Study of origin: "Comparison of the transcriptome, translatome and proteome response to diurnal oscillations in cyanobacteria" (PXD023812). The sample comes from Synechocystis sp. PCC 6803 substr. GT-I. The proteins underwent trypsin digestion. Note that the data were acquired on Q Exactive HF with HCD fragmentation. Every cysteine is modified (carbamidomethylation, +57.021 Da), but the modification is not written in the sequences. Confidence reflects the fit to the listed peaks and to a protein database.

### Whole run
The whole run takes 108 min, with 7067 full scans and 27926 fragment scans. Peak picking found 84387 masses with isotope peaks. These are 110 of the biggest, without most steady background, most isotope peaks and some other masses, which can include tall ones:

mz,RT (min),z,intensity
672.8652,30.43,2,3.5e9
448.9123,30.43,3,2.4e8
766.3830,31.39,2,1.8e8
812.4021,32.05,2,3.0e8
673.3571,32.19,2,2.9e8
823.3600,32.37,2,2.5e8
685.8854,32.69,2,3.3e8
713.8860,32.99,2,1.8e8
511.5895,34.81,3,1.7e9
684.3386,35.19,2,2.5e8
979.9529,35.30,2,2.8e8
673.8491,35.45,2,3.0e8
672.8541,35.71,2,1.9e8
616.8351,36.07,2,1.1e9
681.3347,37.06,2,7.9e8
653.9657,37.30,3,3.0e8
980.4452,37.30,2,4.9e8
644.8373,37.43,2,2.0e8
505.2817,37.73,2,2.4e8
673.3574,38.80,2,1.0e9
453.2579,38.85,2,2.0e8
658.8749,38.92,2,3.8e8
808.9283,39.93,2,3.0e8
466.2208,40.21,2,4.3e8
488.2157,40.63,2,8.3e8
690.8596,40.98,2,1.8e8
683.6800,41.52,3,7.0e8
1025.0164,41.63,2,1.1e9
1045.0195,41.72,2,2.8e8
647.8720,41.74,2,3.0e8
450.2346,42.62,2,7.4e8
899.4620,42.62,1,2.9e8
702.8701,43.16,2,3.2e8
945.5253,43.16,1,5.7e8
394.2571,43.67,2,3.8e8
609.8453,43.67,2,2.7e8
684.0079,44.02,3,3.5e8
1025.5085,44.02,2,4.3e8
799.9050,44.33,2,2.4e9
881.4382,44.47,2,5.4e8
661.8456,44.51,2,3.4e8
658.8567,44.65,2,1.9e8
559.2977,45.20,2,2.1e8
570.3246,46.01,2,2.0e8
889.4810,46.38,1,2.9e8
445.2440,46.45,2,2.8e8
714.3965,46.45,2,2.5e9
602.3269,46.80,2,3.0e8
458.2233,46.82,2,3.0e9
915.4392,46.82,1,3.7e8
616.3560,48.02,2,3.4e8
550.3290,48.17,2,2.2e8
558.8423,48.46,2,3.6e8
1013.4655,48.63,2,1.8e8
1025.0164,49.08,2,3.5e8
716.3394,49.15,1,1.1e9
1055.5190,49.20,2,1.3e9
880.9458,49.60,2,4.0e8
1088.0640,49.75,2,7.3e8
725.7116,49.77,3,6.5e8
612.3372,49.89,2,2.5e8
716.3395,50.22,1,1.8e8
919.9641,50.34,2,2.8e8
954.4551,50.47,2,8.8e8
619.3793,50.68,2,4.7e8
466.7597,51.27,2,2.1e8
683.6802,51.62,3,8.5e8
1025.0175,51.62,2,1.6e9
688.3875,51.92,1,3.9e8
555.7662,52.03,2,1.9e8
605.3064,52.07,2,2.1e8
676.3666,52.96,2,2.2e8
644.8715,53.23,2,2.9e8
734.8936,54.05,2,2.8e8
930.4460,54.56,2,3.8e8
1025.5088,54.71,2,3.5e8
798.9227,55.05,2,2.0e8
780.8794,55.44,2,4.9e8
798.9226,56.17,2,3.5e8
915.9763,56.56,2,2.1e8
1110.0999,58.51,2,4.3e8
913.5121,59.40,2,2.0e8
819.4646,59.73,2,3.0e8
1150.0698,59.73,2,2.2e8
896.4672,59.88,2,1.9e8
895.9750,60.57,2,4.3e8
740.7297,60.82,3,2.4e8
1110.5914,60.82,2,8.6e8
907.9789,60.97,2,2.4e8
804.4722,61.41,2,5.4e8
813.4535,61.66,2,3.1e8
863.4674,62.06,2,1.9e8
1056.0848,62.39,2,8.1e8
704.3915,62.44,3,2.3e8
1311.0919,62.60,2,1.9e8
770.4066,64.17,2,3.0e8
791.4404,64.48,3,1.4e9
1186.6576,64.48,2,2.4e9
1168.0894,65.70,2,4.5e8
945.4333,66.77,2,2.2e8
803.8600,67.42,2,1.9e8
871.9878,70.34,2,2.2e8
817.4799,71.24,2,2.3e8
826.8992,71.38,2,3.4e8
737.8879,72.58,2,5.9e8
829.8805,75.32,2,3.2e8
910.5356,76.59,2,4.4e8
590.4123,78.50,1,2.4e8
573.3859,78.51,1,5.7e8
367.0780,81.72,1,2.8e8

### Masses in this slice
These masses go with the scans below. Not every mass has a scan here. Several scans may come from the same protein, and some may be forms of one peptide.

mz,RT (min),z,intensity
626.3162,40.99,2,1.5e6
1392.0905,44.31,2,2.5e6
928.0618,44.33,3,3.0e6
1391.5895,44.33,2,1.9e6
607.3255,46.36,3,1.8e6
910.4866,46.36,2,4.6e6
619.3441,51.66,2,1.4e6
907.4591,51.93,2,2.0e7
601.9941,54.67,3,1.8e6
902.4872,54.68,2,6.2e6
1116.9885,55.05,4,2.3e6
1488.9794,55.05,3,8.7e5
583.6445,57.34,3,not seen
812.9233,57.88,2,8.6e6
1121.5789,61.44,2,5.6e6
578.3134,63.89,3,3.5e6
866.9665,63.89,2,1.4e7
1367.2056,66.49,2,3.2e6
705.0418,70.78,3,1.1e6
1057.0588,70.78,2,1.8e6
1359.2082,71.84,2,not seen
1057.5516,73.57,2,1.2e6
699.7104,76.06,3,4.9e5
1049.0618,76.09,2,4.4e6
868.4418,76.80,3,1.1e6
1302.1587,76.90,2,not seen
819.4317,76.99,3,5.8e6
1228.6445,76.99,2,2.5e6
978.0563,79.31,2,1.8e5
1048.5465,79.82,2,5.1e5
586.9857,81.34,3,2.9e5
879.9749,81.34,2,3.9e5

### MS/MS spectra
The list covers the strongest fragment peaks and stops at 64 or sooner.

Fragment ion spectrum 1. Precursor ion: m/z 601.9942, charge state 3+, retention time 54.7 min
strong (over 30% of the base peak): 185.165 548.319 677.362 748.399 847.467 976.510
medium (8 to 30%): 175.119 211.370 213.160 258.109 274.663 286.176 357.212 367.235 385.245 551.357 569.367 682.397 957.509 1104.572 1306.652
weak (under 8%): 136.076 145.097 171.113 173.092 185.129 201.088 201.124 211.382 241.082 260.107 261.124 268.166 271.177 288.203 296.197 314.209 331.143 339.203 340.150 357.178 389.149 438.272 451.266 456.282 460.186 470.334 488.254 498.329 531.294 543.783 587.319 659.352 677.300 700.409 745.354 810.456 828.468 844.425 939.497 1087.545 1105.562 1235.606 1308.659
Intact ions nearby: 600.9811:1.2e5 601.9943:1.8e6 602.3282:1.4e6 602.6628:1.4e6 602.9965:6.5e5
Assigned peaks: immonium Y (136.076) | int TA-28 (145.097) | int VA (171.113) | int TA (173.092) | y1 (175.119) | int AI (185.129) | a2 (185.165) | int AE (201.088) | b2 (213.160) | int QE (258.109) | int MQ (260.107) | int PY (261.124) | int LTA-18 (268.166) | y2-17 (271.177) | y4^2+ (274.663) | int LTA (286.176) | y2 (288.203) | b3-18 (296.197) | b3 (314.209) | int AMQ (331.143) | int QEV (357.178) | int TAIA (357.212) | b4-18 (367.235) | b4 (385.245) | int MQE (389.149) | y3 (451.266) | int AMQE (460.186) | a5 (470.334) | b5 (498.329) | y4-17 (531.294) | y9-18^2+ (543.783) | y4 (548.319) | b6-18 (551.357) | b6 (569.367) | y5-18 (659.352) | y5 (677.362) | b7-18 (682.397) | b7 (700.409) | y6 (748.399) | b8-18 (810.456) | b8 (828.468) | y7 (847.467) | b9-18 (939.497) | b9 (957.509) | y8 (976.510) | y9-17 (1087.545) | y9 (1104.572) | y10 (1235.606) | y11 (1306.652)
Peptide candidates:
- VLTAIAMQEVAEPYIR - very strong, 99%

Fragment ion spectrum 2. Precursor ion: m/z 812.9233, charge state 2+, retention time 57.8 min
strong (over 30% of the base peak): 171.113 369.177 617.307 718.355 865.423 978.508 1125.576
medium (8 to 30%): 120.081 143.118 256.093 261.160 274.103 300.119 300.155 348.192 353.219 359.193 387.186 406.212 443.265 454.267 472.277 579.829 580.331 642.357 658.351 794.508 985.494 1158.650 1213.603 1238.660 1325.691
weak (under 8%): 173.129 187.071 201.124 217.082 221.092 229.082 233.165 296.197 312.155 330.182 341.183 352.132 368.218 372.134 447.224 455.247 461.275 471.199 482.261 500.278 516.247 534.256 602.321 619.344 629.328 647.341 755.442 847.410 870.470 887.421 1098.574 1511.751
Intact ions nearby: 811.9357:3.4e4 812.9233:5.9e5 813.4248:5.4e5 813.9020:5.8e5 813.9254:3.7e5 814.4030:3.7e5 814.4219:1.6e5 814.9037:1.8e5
Assigned peaks: immonium F (120.081) | a2 (143.118) | b2 (171.113) | int SI-28 (173.129) | int GE (187.071) | int SI (201.124) | int ES (217.082) | int IF-28 (233.165) | int GES-18 (256.093) | int IF (261.160) | int GES (274.103) | b3 (300.155) | int SIF-18 (330.182) | int SIF (348.192) | a4 (359.193) | b4-18 (369.177) | int PNC (372.134) | b4 (387.186) | y3 (406.212) | int SIFL (461.275) | int PNCV (471.199) | b5-18 (482.261) | y5 (617.307) | a6 (619.344) | b6-18 (629.328) | b6 (647.341) | y6 (718.355) | y7-18 (847.410) | y7 (865.423) | y8 (978.508) | y9 (1125.576) | y10 (1238.660) | y11 (1325.691) | y13 (1511.751)
Peptide candidates:
- IGESIFLFTPNCVK - very strong, 99%

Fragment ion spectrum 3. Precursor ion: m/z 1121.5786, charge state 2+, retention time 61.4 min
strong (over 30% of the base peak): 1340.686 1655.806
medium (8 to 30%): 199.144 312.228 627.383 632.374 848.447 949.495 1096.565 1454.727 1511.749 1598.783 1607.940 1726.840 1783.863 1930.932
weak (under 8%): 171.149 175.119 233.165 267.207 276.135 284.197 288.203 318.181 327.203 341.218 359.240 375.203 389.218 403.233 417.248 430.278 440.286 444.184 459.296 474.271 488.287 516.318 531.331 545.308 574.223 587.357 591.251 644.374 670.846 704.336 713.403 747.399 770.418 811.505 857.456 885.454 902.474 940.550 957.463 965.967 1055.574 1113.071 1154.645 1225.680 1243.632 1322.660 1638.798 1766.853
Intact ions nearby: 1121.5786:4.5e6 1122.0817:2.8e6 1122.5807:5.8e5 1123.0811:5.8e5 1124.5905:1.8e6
Assigned peaks: a2 (171.149) | y1 (175.119) | b2 (199.144) | int FGA (276.135) | y2 (288.203) | b3 (312.228) | int IFG (318.181) | y3 (359.240) | int IFGA (389.218) | int VIFG (417.248) | y4 (430.278) | b4 (459.296) | b5 (516.318) | y5 (531.331) | b6 (587.357) | y6 (632.374) | b7 (644.374) | y12^2+ (670.846) | b8-18 (713.403) | y7 (747.399) | b9-18 (770.418) | y8 (848.447) | b10-17 (885.454) | b10 (902.474) | y9 (949.495) | y19-17^2+ (957.463) | y19^2+ (965.967) | y10 (1096.565) | p-17^2+ (1113.071) | y11 (1243.632) | y12 (1340.686) | y13 (1454.727) | y14 (1511.749) | y15 (1598.783) | y16 (1655.806) | y17 (1726.840) | y18 (1783.863) | y19 (1930.932)
Peptide candidates:
- VVIFGAGSGNPFFTTDTTAALR - very strong, 99%

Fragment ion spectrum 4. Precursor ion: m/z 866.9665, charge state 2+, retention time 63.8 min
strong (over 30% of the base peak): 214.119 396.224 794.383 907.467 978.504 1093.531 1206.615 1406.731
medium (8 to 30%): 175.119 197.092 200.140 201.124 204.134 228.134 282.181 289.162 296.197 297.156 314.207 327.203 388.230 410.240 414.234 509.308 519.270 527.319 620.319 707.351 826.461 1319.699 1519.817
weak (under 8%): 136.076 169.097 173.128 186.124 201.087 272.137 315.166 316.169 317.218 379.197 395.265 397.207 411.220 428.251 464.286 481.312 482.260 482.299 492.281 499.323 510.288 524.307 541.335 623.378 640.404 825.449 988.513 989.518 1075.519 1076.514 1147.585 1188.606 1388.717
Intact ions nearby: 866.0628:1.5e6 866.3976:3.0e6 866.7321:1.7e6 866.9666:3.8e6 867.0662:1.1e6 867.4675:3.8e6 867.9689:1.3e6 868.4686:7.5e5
Assigned peaks: int IS-28 (173.128) | y1 (175.119) | a2 (186.124) | b2-17 (197.092) | int NI-28 (200.140) | int IS (201.124) | b2 (214.119) | int NI (228.134) | y2-17 (272.137) | y2 (289.162) | int ISL-18 (296.197) | int NIS-18 (297.156) | int ISL (314.207) | int NIS (315.166) | b3 (327.203) | y3 (388.230) | b4-18 (396.224) | b4-17 (397.207) | b4 (414.234) | int NISL (428.251) | a5 (499.323) | b5-18 (509.308) | b5-17 (510.288) | y4 (519.270) | b5 (527.319) | y5 (620.319) | b6-17 (623.378) | b6 (640.404) | y6 (707.351) | y7 (794.383) | b8 (826.461) | y8 (907.467) | y9 (978.504) | y10-18 (1075.519) | y10-17 (1076.514) | y10 (1093.531) | y11-18 (1188.606) | y11 (1206.615) | y12 (1319.699) | y13-18 (1388.717) | y13 (1406.731) | y14 (1519.817)
Peptide candidates:
- VNISLLDALSSTMVNR - very strong, 99%

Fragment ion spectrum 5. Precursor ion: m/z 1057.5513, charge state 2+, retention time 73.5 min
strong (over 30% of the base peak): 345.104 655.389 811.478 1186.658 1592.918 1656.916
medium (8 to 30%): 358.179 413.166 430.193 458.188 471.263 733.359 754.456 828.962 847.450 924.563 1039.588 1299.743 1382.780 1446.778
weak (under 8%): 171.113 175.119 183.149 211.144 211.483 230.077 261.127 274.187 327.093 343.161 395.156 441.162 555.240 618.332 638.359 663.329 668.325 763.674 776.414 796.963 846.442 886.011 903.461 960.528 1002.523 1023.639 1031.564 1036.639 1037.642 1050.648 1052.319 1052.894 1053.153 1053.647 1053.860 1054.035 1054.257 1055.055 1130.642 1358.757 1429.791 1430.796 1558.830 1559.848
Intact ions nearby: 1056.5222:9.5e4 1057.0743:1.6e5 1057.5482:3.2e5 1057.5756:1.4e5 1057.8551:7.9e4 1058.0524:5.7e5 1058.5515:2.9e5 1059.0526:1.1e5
Assigned peaks: int LG (171.113) | y1 (175.119) | int IP-28 (183.149) | int IP (211.144) | b2 (230.077) | int IM[Oxidation] (261.127) | y2 (274.187) | b3-18 (327.093) | int NN[Deamidated]I (343.161) | b3 (345.104) | int PIM[Oxidation] (358.179) | a4 (430.193) | b4-17 (441.162) | b4 (458.188) | int IPIM[Oxidation] (471.263) | b5 (555.240) | int PIM[Oxidation]IF (618.332) | y6-17 (638.359) | y6 (655.389) | b6 (668.325) | int PIM[Oxidation]IFD (733.359) | y7 (754.456) | y15-64^2+ (796.963) | y8 (811.478) | y15^2+ (828.962) | y9 (924.563) | y10 (1039.588) | y11 (1186.658) | y12 (1299.743) | y13-64 (1382.780) | y13 (1446.778) | y14 (1559.848) | y15-64 (1592.918) | y15 (1656.916)
Peptide candidates:
- DNN[Deamidated]IPIM[Oxidation]IFDLGVPGNIVR - strong, 90%
- DN[Deamidated]NIPIM[Oxidation]IFDLGVPGNIVR - very weak, 10%
The doubt is over which residue is modified.

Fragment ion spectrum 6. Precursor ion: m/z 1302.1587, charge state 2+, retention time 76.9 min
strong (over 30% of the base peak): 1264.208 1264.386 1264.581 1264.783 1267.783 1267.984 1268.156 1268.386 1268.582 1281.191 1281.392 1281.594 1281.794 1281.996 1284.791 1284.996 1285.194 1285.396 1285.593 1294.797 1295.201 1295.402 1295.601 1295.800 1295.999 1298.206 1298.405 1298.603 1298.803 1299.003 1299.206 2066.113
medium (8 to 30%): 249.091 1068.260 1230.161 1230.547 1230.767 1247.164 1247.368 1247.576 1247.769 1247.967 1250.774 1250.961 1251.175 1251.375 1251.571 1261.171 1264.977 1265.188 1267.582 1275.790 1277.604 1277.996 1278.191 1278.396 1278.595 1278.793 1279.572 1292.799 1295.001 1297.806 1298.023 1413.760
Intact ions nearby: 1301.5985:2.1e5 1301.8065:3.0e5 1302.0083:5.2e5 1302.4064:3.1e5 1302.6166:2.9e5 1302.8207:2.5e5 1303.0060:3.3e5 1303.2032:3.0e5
Assigned peaks: b2 (249.091) | y14 (1413.760) | y20 (2066.113)
Peptide candidates:
- M[Oxidation]TSTTPEIEALAADIGEQIAIDVAK - weak, 60%

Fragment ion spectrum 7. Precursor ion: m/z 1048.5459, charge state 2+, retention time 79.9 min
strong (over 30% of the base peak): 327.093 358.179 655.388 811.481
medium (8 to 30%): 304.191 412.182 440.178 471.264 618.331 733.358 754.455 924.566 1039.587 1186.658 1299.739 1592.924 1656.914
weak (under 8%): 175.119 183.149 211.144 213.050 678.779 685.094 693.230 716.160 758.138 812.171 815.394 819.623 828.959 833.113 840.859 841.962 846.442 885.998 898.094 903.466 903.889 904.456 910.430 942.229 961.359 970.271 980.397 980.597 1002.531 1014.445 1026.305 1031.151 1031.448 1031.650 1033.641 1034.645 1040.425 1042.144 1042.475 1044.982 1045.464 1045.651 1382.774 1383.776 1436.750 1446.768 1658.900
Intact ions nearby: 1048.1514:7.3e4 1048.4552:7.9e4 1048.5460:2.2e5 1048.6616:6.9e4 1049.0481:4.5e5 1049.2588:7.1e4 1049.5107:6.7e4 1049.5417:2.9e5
Against scan 5, this peptide measures about 18.01 Da lighter. Recurring here: that scan's y8, y9, y10, y11, y12, y13, y15 and y15^2+. Moved by the same mass: that scan's b3 to 327.093, b4 to 440.178.
Assigned peaks: y1 (175.119) | int IP-28 (183.149) | int IP (211.144) | b2 (213.050) | b3 (327.093) | int PIM[Oxidation] (358.179) | a4 (412.182) | b4 (440.178) | int IPIM[Oxidation] (471.264) | int PIM[Oxidation]IF (618.331) | y6 (655.388) | int PIM[Oxidation]IFD (733.358) | y7 (754.455) | y8 (811.481) | y15^2+ (828.959) | b8 (910.430) | y9 (924.566) | y10 (1039.587) | y11 (1186.658) | y12 (1299.739) | y13-64 (1382.774) | y13-64 isotope (1383.776) | y13 (1446.768) | y15-64 (1592.924) | y15 (1656.914)
Peptide candidates:
- DN[Ammonia-loss]NIPIM[Oxidation]IFDLGVPGNIVR - weak, 60%
- DNN[Ammonia-loss]IPIM[Oxidation]IFDLGVPGNIVR - very weak, 10%
The doubt is over which residue is modified.

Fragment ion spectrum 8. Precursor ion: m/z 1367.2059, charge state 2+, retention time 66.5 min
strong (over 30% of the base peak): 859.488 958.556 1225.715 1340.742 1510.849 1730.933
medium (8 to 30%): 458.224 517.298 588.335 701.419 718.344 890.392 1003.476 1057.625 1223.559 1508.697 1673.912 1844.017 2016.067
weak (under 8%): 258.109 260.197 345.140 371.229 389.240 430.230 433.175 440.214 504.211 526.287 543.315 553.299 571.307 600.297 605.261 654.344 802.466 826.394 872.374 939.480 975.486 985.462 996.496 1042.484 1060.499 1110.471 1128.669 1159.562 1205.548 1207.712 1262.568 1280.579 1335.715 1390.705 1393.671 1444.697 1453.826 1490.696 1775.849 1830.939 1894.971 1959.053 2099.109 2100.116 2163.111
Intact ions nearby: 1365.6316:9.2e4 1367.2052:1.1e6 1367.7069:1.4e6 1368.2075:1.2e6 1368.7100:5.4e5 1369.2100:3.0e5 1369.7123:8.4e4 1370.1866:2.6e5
Assigned peaks: int QE (258.109) | y2 (260.197) | int SGEA (345.140) | y3-18 (371.229) | y3 (389.240) | a5 (430.230) | int LM[Oxidation]GD (433.175) | b5-18 (440.214) | b5 (458.224) | y4 (517.298) | a6 (543.315) | b6-18 (553.299) | b6 (571.307) | y5 (588.335) | b7-64 (654.344) | y6 (701.419) | b7 (718.344) | y7 (802.466) | b9-64 (826.394) | y8 (859.488) | b9-18 (872.374) | b9 (890.392) | b10-64 (939.480) | y9 (958.556) | a10 (975.486) | b10-18 (985.462) | b11-64 (996.496) | b10 (1003.476) | b11-18 (1042.484) | y10 (1057.625) | b11 (1060.499) | y11 (1128.669) | b12-64 (1159.562) | b12-18 (1205.548) | y12-18 (1207.712) | b12 (1223.559) | y12 (1225.715) | b13-18 (1262.568) | b13 (1280.579) | y13 (1340.742) | b14 (1393.671) | b15-64 (1444.697) | y14 (1453.826) | b15-18 (1490.696) | b15 (1508.697) | y15 (1510.849) | y16 (1673.912) | y17 (1730.933) | b18 (1775.849) | y18 (1844.017) | y19 (1959.053) | y20 (2016.067) | y21-64 (2099.109) | y21-64 isotope (2100.116) | y21 (2163.111)
Peptide candidates:
- LSGEALM[Oxidation]GDLGYGIDPAVVGTIAQEIK - very strong, 99%

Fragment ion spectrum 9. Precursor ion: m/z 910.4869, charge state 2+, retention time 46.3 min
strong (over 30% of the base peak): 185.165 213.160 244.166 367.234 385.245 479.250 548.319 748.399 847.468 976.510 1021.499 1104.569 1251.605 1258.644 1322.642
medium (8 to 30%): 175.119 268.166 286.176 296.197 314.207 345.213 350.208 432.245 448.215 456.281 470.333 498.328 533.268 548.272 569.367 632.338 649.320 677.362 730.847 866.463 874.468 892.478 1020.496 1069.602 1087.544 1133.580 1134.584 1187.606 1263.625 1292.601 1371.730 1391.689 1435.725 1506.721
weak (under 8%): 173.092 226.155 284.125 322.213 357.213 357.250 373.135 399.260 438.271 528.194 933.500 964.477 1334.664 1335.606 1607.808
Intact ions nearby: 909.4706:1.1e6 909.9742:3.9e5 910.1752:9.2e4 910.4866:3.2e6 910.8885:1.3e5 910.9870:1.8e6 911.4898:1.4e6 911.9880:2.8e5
Against scan 1, the neutral mass is about 16.00 Da heavier. Shared peaks include that scan's b6, y1, y4, y5, y6, y7, y8 and y9. Shifted by that mass: that scan's y10 to 1251.605, y11 to 1322.642.
Assigned peaks: int TA (173.092) | y1 (175.119) | a2 (185.165) | b2 (213.160) | int LTA-18 (268.166) | int LTA (286.176) | b3-18 (296.197) | b3 (314.207) | int TAIA (357.213) | a4 (357.250) | b4-18 (367.234) | b4 (385.245) | int LTAI (399.260) | a5 (470.333) | b5 (498.328) | y4 (548.319) | b6 (569.367) | y5 (677.362) | y6 (748.399) | y7 (847.468) | y8 (976.510) | y9-17 (1087.544) | y9 (1104.569) | y10-64 (1187.606) | y10 (1251.605) | y11-64 (1258.644) | y11 (1322.642) | y12-64 (1371.730) | y12 (1435.725) | y14 (1607.808)
Peptide candidates:
- VLTAIAM[Oxidation]QEVAEPYIR - very strong, 99%

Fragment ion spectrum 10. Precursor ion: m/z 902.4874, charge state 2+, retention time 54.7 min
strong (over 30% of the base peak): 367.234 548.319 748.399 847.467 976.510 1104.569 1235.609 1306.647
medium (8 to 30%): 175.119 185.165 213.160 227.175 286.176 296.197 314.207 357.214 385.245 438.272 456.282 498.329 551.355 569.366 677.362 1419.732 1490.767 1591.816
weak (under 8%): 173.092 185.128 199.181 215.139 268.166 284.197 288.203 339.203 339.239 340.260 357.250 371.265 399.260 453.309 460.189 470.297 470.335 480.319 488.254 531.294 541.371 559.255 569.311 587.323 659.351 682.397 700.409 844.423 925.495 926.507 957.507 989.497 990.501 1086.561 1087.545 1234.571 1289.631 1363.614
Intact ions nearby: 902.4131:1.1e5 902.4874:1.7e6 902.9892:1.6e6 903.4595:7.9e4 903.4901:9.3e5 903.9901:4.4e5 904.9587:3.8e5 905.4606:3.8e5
The same neutral mass as scan 1, in a different charge state and at about the same time. Recurring here: scan 1's y4, y5, y6, y7, y8, y9, y10 and y11.
Assigned peaks: int TA (173.092) | y1 (175.119) | int AI (185.128) | a2 (185.165) | b2 (213.160) | int LT (215.139) | int LTA-18 (268.166) | int LTA (286.176) | y2 (288.203) | b3-18 (296.197) | b3 (314.207) | int TAIA (357.214) | a4 (357.250) | b4-18 (367.234) | b4 (385.245) | int LTAI (399.260) | int AMQE (460.189) | a5 (470.335) | b5-18 (480.319) | b5 (498.329) | y4-17 (531.294) | a6 (541.371) | y4 (548.319) | b6-18 (551.355) | b6 (569.366) | y5-18 (659.351) | y5 (677.362) | b7-18 (682.397) | b7 (700.409) | y6 (748.399) | y7 (847.467) | b9 (957.507) | y8 (976.510) | y9-18 (1086.561) | y9-17 (1087.545) | y9 (1104.569) | y10 (1235.609) | y11-17 (1289.631) | y11 (1306.647) | y12 (1419.732) | y13 (1490.767) | y14 (1591.816)
Peptide candidates:
- VLTAIAMQEVAEPYIR - very strong, 99%

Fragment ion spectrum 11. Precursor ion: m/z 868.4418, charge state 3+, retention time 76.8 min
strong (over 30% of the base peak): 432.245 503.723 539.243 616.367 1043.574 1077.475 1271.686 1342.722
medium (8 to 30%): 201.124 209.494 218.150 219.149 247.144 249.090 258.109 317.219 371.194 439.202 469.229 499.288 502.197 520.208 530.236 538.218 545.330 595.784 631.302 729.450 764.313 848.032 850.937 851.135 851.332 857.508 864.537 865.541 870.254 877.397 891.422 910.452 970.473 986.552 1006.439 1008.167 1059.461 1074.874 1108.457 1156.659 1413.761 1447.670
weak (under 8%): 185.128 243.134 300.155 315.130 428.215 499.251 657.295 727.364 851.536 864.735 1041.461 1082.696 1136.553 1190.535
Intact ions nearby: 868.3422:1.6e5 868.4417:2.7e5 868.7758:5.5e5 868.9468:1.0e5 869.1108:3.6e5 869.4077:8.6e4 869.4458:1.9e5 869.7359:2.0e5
Assigned peaks: int AL (185.128) | y2-17 (201.124) | y2 (218.150) | int EI (243.134) | b2 (249.090) | int EQ (258.109) | int TTP (300.155) | int GEQ (315.130) | y3 (317.219) | int EQI (371.194) | int IGEQ (428.215) | y4 (432.245) | int PEIE (469.229) | b5-18 (520.208) | b5 (538.218) | y5 (545.330) | y6 (616.367) | y7 (729.450) | b7 (764.313) | y8 (857.508) | b8 (877.397) | y9 (986.552) | b9 (1006.439) | y10 (1043.574) | b10-18 (1059.461) | b10 (1077.475) | y11 (1156.659) | y12 (1271.686) | y13 (1342.722) | y14 (1413.761) | b14 (1447.670)
Peptide candidates:
- M[Oxidation]TSTTPEIEALAADIGEQIAIDVAK - very strong, 99%

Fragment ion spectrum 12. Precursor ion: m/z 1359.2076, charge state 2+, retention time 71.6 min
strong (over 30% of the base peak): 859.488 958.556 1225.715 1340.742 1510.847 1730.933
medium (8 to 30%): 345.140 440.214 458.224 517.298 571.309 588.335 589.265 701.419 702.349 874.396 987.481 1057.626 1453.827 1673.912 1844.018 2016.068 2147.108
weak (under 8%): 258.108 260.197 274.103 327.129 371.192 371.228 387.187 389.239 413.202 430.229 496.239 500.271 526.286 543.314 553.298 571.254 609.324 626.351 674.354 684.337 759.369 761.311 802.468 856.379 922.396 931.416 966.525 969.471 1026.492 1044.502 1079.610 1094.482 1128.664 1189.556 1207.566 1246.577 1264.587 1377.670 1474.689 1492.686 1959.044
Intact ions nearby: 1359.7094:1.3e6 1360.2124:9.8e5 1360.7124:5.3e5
Against scan 8, this peptide measures about 16.00 Da lighter. Shared peaks include that scan's y13, y14, y15, y16, y17, y18, y19 and y20. Moved by the same mass: scan 8's b7 to 702.349, b9 to 874.396, b10 to 987.481, b11 to 1044.502, b12 to 1207.566.
Assigned peaks: int QE (258.108) | y2 (260.197) | int SGE (274.103) | int SGEA (345.140) | int QEI (371.192) | y3-18 (371.228) | b4 (387.187) | y3 (389.239) | a5 (430.229) | b5-18 (440.214) | b5 (458.224) | y4-17 (500.271) | y4 (517.298) | a6 (543.314) | b6-18 (553.298) | b6 (571.309) | y5 (588.335) | a7 (674.354) | b7-18 (684.337) | y6 (701.419) | b7 (702.349) | b8 (759.369) | y7 (802.468) | b9-18 (856.379) | y8 (859.488) | b9 (874.396) | y9 (958.556) | b10-18 (969.471) | b10 (987.481) | b11-18 (1026.492) | b11 (1044.502) | y10 (1057.626) | y11 (1128.664) | b12-18 (1189.556) | b12 (1207.566) | y12 (1225.715) | b13-18 (1246.577) | b13 (1264.587) | y13 (1340.742) | b14 (1377.670) | y14 (1453.827) | b15-18 (1474.689) | b15 (1492.686) | y15 (1510.847) | y16 (1673.912) | y17 (1730.933) | y18 (1844.018) | y19 (1959.044) | y20 (2016.068) | y21 (2147.108)
Peptide candidates:
- LSGEALMGDLGYGIDPAVVGTIAQEIK - very strong, 99%

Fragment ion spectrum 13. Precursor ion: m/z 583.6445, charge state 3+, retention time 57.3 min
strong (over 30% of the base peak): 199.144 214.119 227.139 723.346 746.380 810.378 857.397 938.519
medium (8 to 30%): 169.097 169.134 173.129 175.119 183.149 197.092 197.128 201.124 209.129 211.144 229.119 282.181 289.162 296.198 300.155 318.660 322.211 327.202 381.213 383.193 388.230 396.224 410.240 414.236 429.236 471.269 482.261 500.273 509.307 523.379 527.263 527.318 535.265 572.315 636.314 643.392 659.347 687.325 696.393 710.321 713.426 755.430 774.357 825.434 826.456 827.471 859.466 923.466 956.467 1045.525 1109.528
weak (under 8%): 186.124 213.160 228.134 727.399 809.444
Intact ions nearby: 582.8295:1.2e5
Relative to scan 4, this peptide measures about 15.99 Da heavier. Shared peaks include that scan's b2, b3, b4, b5, y1, y2 and y3. Shifted by that mass: that scan's y4 to 535.265, y5 to 636.314, y6 to 723.346, y7 to 810.378, y8 to 923.466.
Assigned peaks: int IS-28 (173.129) | y1 (175.119) | a2 (186.124) | b2-17 (197.092) | int IS (201.124) | b2 (214.119) | int NI (228.134) | int LD (229.119) | y2 (289.162) | int LDA (300.155) | y5^2+ (318.660) | b3 (327.202) | y3 (388.230) | b4-18 (396.224) | b4 (414.236) | int SLLD (429.236) | y4-64 (471.269) | b5-18 (509.307) | b5 (527.318) | y4 (535.265) | y5-64 (572.315) | y5 (636.314) | y12-18^2+ (659.347) | y6 (723.346) | y7-64 (746.380) | b7 (755.430) | b8-17 (809.444) | y7 (810.378) | y15^2+ (825.434) | y8-64 (859.466) | y8 (923.466) | y10-64 (1045.525) | y10 (1109.528)
Peptide candidates:
- VNISLLDALSSTM[Oxidation]VNR - very strong, 99%

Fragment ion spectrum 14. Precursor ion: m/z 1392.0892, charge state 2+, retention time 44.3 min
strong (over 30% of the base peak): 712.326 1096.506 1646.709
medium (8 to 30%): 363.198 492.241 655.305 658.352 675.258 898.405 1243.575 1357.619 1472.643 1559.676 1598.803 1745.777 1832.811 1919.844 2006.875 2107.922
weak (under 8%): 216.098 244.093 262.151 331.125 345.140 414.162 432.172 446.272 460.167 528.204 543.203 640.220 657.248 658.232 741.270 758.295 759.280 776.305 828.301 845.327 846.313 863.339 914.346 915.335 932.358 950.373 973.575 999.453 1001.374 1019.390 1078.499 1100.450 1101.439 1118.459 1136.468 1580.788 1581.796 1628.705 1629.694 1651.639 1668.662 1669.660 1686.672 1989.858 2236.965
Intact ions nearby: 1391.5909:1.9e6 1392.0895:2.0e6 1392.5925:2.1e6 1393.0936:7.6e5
Assigned peaks: b2 (216.098) | int NE (244.093) | y2 (262.151) | int ESN (331.125) | b3 (345.140) | y3 (363.198) | b4-18 (414.162) | b4 (432.172) | int ESNE (460.167) | y4 (492.241) | b5-18 (528.204) | y5 (655.305) | b6-18 (657.248) | b6-17 (658.232) | b6 (675.258) | y6 (712.326) | b7-18 (758.295) | b7-17 (759.280) | b7 (776.305) | b8-18 (845.327) | b8-17 (846.313) | b8 (863.339) | y7 (898.405) | b9-18 (932.358) | b9 (950.373) | y8 (999.453) | b10-18 (1019.390) | y9-18 (1078.499) | y9 (1096.506) | b11-18 (1118.459) | b11 (1136.468) | y10 (1243.575) | y11 (1357.619) | y12 (1472.643) | y13 (1559.676) | y14-18 (1628.705) | y14-17 (1629.694) | y14 (1646.709) | b16-18 (1668.662) | b16-17 (1669.660) | b16 (1686.672) | y15 (1745.777) | y16 (1832.811) | y17 (1919.844) | y18-17 (1989.858) | y18 (2006.875) | y19 (2107.922) | y20 (2236.965)
Peptide candidates:
- SQESNETSSSVSSDNFPTWGYETSR as its M+1 isotope - very strong, 99%

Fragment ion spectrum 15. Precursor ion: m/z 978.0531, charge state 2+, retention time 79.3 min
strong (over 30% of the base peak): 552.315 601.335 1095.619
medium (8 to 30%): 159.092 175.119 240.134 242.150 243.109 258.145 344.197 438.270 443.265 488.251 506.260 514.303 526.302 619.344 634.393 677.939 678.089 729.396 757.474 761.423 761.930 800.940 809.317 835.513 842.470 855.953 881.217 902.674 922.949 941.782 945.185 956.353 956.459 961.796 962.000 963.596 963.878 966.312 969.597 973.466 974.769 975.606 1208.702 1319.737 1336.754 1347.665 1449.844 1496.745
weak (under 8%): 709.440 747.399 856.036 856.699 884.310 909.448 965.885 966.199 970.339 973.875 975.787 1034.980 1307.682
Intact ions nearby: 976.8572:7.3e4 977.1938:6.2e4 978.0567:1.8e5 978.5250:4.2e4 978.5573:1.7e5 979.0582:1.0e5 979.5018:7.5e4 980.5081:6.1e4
Assigned peaks: b3-18 (240.134) | int IQ (242.150) | y2 (243.109) | b3 (258.145) | b5-18 (488.251) | b5 (506.260) | y5 (552.315) | b6-18 (601.335) | b6 (619.344) | b7-18 (729.396) | b7 (747.399) | b8-18 (842.470) | y10 (1095.619) | y11 (1208.702) | y12-17 (1319.737) | y12 (1336.754) | y13 (1449.844)
Peptide candidates:
- GSLFTIQLPIFSVPIVHS - strong, 90%

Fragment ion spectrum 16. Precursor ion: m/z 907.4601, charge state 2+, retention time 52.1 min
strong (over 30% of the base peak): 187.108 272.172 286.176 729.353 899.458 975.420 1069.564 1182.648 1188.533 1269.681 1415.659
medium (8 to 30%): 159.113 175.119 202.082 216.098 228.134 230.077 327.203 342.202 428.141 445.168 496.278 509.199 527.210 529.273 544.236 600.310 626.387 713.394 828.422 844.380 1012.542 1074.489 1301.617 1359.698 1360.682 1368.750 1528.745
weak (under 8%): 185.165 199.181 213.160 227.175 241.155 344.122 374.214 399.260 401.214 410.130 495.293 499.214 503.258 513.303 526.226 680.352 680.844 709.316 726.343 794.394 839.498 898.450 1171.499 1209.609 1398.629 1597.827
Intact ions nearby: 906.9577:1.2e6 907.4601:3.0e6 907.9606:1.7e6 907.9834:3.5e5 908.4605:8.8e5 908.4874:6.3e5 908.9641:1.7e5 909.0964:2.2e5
Assigned peaks: a2 (159.113) | y1 (175.119) | int VL-28 (185.165) | b2 (187.108) | int VL (213.160) | int LN (228.134) | b3 (286.176) | int VLN (327.203) | y3 (374.214) | b4 (399.260) | b5-18 (495.293) | b5-17 (496.278) | y4 (503.258) | b5 (513.303) | b6 (626.387) | y6 (729.353) | b8 (839.498) | y7 (844.380) | p-18^2+ (898.450) | y8 (975.420) | y9 (1074.489) | y10-17 (1171.499) | y10 (1188.533) | y11 (1301.617) | y12-17 (1398.629) | y12 (1415.659) | y13 (1528.745)
Peptide candidates:
- SVVLNLNVMDPEEAQR - very strong, 99%

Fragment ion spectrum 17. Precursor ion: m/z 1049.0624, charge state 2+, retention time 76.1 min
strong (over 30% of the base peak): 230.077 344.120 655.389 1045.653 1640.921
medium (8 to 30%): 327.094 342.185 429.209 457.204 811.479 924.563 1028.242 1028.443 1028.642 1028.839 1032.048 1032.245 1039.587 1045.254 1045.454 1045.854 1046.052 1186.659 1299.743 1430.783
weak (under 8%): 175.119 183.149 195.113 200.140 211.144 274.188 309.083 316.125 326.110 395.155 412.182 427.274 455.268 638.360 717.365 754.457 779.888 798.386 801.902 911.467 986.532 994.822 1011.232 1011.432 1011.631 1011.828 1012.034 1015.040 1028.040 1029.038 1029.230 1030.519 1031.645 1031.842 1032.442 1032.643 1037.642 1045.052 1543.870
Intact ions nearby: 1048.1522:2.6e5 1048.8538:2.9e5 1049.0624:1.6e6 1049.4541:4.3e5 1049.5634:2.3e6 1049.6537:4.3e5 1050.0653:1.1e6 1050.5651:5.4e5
Relative to scan 5, the neutral mass is about 16.98 Da lighter. The peaks in common include scan 5's y2, y6, y7, y8, y9, y10, y11 and y12.
Assigned peaks: y1 (175.119) | int IP-28 (183.149) | int IP (211.144) | b2 (230.077) | y2 (274.188) | a3 (316.125) | b3-18 (326.110) | b3-17 (327.094) | int PIM (342.185) | b3 (344.120) | a4 (429.209) | int IPIM (455.268) | b4 (457.204) | y6-17 (638.360) | y6 (655.389) | int PIMIFD (717.365) | y7 (754.457) | b7 (798.386) | y8 (811.479) | b8 (911.467) | y9 (924.563) | y10 (1039.587) | y11 (1186.659) | y12 (1299.743) | y13 (1430.783) | y14 (1543.870) | y15 (1640.921)
Peptide candidates:
- DNNIPIMIFDLGVPGNIVR - very strong, 99%

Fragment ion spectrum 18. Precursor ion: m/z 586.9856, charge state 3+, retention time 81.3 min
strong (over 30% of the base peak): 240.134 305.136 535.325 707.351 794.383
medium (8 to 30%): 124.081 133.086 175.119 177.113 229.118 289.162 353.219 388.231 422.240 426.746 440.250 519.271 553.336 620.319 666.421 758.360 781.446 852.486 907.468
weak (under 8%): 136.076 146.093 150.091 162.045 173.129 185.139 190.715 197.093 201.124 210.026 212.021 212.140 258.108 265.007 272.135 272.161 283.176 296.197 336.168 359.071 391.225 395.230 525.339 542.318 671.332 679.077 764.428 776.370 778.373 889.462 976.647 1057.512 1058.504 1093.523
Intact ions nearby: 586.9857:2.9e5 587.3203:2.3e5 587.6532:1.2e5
Compared with scan 4, this peptide measures about 26.02 Da heavier. Recurring here: that scan's y2, y3, y4, y5, y6, y7, y8 and y10. Moved by the same mass: that scan's b2 to 240.134, b3 to 353.219, b4 to 440.250, b5 to 553.336, b6 to 666.421.
Assigned peaks: int IS-28 (173.129) | y1 (175.119) | int IS (201.124) | a2 (212.140) | int LD (229.118) | b2 (240.134) | y2-17 (272.135) | int ALS (272.161) | y2 (289.162) | b3 (353.219) | y3 (388.231) | b4-18 (422.240) | b4 (440.250) | y4 (519.271) | a5 (525.339) | b5-18 (535.325) | b5 (553.336) | y5 (620.319) | b6 (666.421) | y6 (707.351) | y7-18 (776.370) | b7 (781.446) | y7 (794.383) | b8 (852.486) | y8-18 (889.462) | y8 (907.468) | y10 (1093.523)
Peptide candidates:
- [Delta:H(2)C(2)]-VNISLLDALSSTMVNR - strong, 90%

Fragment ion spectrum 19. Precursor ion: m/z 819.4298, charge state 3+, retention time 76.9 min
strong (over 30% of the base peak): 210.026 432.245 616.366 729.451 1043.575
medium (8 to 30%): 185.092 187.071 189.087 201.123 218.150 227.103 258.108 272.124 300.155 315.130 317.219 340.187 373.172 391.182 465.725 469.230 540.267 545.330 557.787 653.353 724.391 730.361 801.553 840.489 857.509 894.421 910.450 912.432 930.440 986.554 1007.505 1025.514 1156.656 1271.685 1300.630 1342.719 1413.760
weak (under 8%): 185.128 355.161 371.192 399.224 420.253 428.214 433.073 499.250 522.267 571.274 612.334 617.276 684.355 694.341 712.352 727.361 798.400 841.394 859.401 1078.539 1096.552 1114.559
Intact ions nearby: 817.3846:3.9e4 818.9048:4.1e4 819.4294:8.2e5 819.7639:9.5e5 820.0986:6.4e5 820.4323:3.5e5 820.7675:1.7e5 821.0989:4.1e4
Compared with scan 11, the neutral mass is about 147.04 Da lighter. Recurring here: scan 11's y7, y8, y9, y10, y11, y12, y13 and y14. Moved by the same mass: scan 11's b5 to 391.182 (b4 here), b7 to 617.276 (b6 here), b8 to 730.361 (b7 here), b9 to 859.401 (b8 here), b10 to 930.440 (b9 here).
Assigned peaks: int AL (185.128) | int AD (187.071) | b2 (189.087) | y2-17 (201.123) | y2 (218.150) | int PE (227.103) | int EQ (258.108) | b3-18 (272.124) | int TTP (300.155) | int GEQ (315.130) | y3 (317.219) | int PEI (340.187) | int EQI (371.192) | b4-18 (373.172) | b4 (391.182) | int AIDV (399.224) | y8-18^2+ (420.253) | int IGEQ (428.214) | y4 (432.245) | int PEIE (469.230) | int PEIEA (540.267) | y5 (545.330) | y6 (616.366) | b6 (617.276) | int PEIEAL (653.353) | b7-18 (712.352) | y7 (729.451) | b7 (730.361) | y8-17 (840.489) | b8-18 (841.394) | y8 (857.509) | b8 (859.401) | b9-18 (912.432) | b9 (930.440) | y9 (986.554) | b10-18 (1025.514) | y10 (1043.575) | b11-18 (1096.552) | b11 (1114.559) | y11 (1156.656) | y12 (1271.685) | b13 (1300.630) | y13 (1342.719) | y14 (1413.760)
Peptide candidates:
- TSTTPEIEALAADIGEQIAIDVAK - very strong, 99%

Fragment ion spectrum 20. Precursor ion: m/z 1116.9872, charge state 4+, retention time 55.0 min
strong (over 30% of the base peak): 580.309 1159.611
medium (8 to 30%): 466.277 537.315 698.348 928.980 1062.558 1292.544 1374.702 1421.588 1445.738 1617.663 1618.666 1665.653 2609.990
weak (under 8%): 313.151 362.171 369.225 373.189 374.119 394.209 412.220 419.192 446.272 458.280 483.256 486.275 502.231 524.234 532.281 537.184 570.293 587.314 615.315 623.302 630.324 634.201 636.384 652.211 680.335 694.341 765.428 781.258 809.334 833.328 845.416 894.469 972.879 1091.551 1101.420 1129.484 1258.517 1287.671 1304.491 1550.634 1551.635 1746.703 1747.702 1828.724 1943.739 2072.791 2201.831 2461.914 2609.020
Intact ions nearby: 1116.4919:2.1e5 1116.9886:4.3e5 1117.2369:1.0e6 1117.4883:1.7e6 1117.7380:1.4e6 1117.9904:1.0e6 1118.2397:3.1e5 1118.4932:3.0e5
Assigned peaks: int PQS (313.151) | b3 (362.171) | y3 (369.225) | int FPQ (373.189) | int EED (374.119) | int QPPA (394.209) | int PQSV (412.220) | b4 (419.192) | y4 (466.277) | y9^2+ (483.256) | int EFPQ (502.231) | int PPAEE (524.234) | b5 (532.281) | int DEYE (537.184) | y5 (537.315) | y11^2+ (580.309) | int PPAEEV (623.302) | y6 (636.384) | y7 (765.428) | b14^2+ (833.328) | y8 (894.469) | y18^2+ (928.980) | y10 (1062.558) | b18^2+ (1101.420) | b10 (1129.484) | y11 (1159.611) | y12 (1287.671) | b11 (1292.544) | y13 (1374.702) | b12 (1421.588) | y14 (1445.738) | b13 (1550.634) | b13 isotope (1551.635) | b14 (1665.653) | b15 (1828.724) | b16 (1943.739) | b17 (2072.791) | b18 (2201.831) | b20 (2461.914)
Peptide candidates:
- DFVGISEHDEYEEDYDEEMEFPQSVASQPPAEEVAPPPR - very strong, 99%

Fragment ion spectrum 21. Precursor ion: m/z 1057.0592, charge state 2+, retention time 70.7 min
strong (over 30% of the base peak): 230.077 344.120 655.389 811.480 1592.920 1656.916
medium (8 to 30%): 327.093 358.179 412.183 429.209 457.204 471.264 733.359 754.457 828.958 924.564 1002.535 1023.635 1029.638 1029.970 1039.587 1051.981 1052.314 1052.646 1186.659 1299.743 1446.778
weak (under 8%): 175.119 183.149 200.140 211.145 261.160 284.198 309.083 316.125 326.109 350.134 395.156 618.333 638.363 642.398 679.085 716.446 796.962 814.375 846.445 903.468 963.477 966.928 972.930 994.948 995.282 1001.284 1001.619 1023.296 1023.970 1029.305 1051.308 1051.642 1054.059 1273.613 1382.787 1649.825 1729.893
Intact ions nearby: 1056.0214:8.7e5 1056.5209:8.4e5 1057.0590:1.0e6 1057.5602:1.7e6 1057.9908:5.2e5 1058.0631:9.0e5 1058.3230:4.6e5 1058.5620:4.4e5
Compared with scan 5, the neutral mass is about 0.98 Da lighter. Recurring here: that scan's y8, y9, y10, y11, y12, y13, y15 and y15^2+. Moved by the same mass: scan 5's b3 to 344.120, b4 to 457.204.
Assigned peaks: y1 (175.119) | int IP-28 (183.149) | int IP (211.145) | b2 (230.077) | int IF (261.160) | a3 (316.125) | b3-18 (326.109) | b3-17 (327.093) | b3 (344.120) | int PIM[Oxidation] (358.179) | a4 (429.209) | b4 (457.204) | int IPIM[Oxidation] (471.264) | int PIM[Oxidation]IF (618.333) | y6-17 (638.363) | y6 (655.389) | int PIM[Oxidation]IFD (733.359) | y7 (754.457) | y15-64^2+ (796.962) | y8 (811.480) | b7 (814.375) | y15^2+ (828.958) | y9 (924.564) | y10 (1039.587) | y11 (1186.659) | y12 (1299.743) | y13-64 (1382.787) | y13 (1446.778) | y15-64 (1592.920) | y15 (1656.916)
Peptide candidates:
- DNNIPIM[Oxidation]IFDLGVPGNIVR - very strong, 99%

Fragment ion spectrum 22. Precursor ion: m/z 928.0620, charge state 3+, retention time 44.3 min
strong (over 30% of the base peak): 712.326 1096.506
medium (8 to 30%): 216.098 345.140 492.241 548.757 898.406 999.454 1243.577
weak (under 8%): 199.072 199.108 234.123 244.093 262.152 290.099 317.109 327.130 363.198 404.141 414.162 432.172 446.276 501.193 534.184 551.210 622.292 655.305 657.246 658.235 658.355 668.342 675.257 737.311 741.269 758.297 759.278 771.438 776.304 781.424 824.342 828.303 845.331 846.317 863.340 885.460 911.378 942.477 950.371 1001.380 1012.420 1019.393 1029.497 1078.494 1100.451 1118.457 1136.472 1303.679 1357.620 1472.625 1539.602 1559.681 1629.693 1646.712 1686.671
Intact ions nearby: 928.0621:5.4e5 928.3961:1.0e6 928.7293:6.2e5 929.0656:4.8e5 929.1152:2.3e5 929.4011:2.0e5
Assigned peaks: b2-17 (199.072) | int PT (199.108) | b2 (216.098) | int NE (244.093) | y2 (262.152) | int SSD (290.099) | int SDN (317.109) | b3-18 (327.130) | b3 (345.140) | y3 (363.198) | int SSDN (404.141) | b4-18 (414.162) | b4 (432.172) | y4 (492.241) | y9^2+ (548.757) | y10^2+ (622.292) | y5 (655.305) | b6-18 (657.246) | b6-17 (658.235) | b6 (675.257) | y6 (712.326) | b7-18 (758.297) | b7-17 (759.278) | b7 (776.304) | b8-18 (845.331) | b8-17 (846.317) | b8 (863.340) | y7 (898.406) | b9 (950.371) | y8 (999.454) | b10-18 (1019.393) | y9-18 (1078.494) | y9 (1096.506) | b11-18 (1118.457) | b11 (1136.472) | y10 (1243.577) | y11 (1357.620) | b15 (1539.602) | y13 (1559.681) | y14-17 (1629.693) | y14 (1646.712) | b16 (1686.671)
Peptide candidates:
- SQESNETSSSVSSDNFPTWGYETSR - very strong, 99%

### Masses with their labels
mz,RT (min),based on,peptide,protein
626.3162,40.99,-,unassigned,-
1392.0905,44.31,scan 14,SQESNETSSSVSSDNFPTWGYETSR as its M+1 isotope,sepF
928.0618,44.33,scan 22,SQESNETSSSVSSDNFPTWGYETSR,sepF
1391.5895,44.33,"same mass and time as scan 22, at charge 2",SQESNETSSSVSSDNFPTWGYETSR,sepF
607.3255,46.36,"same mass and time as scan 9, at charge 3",VLTAIAM[Oxidation]QEVAEPYIR,pyrH
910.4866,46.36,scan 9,VLTAIAM[Oxidation]QEVAEPYIR,pyrH
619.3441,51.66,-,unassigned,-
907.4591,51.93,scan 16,SVVLNLNVMDPEEAQR,sepF
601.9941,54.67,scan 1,VLTAIAMQEVAEPYIR,pyrH
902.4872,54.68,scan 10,VLTAIAMQEVAEPYIR,pyrH
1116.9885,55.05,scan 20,DFVGISEHDEYEEDYDEEMEFPQSVASQPPAEEVAPPPR,sepF
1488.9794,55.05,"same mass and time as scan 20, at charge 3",DFVGISEHDEYEEDYDEEMEFPQSVASQPPAEEVAPPPR,sepF
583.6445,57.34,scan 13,VNISLLDALSSTM[Oxidation]VNR,slr0729
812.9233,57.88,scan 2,IGESIFLFTPNCVK,sepF
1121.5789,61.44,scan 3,VVIFGAGSGNPFFTTDTTAALR,pyrH
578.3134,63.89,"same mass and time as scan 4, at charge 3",VNISLLDALSSTMVNR,slr0729
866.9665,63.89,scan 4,VNISLLDALSSTMVNR,slr0729
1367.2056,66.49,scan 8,LSGEALM[Oxidation]GDLGYGIDPAVVGTIAQEIK,pyrH
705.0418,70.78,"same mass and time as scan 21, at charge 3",DNNIPIM[Oxidation]IFDLGVPGNIVR,pyrH
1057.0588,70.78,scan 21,DNNIPIM[Oxidation]IFDLGVPGNIVR,pyrH
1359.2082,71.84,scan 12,LSGEALMGDLGYGIDPAVVGTIAQEIK,pyrH
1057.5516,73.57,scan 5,DNN[Deamidated]IPIM[Oxidation]IFDLGVPGNIVR (site uncertain),pyrH
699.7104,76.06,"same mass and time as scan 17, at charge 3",DNNIPIMIFDLGVPGNIVR,pyrH
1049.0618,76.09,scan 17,DNNIPIMIFDLGVPGNIVR,pyrH
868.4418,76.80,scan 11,M[Oxidation]TSTTPEIEALAADIGEQIAIDVAK,slr0729
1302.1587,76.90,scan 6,M[Oxidation]TSTTPEIEALAADIGEQIAIDVAK (uncertain),"slr0729, if the peptide is right"
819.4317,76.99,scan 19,TSTTPEIEALAADIGEQIAIDVAK,slr0729
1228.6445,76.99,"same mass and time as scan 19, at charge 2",TSTTPEIEALAADIGEQIAIDVAK,slr0729
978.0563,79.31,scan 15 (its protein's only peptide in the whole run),GSLFTIQLPIFSVPIVHS,rppB (rests on one peptide)
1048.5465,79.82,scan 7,DN[Ammonia-loss]NIPIM[Oxidation]IFDLGVPGNIVR (uncertain),"pyrH, if the peptide is right"
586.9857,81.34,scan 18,[Delta:H(2)C(2)]-VNISLLDALSSTMVNR,slr0729
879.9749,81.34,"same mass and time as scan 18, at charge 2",[Delta:H(2)C(2)]-VNISLLDALSSTMVNR,slr0729

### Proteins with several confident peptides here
- Scans 1, 3, 5, 8, 9, 10, 12, 17 and 21: 4 peptides of Uridylate kinase (pyrH, P74457). These scans cover residues 30-56, 118-133, 145-166 and 224-242 of its 260 residues. Scan 7 may belong here too.
- Scans 2, 14, 16, 20 and 22: 4 peptides of Cell division protein SepF (sepF, P73376). These scans cover residues 8-46, 104-119, 138-151 and 159-183 of its 186 residues.
- Scans 4, 11, 13, 18 and 19: 3 peptides of Thylakoid-associated protein slr0729 (slr0729, P72673). These scans cover residues 1-25 and 73-88 of its 101 residues. Scan 6 may belong here too.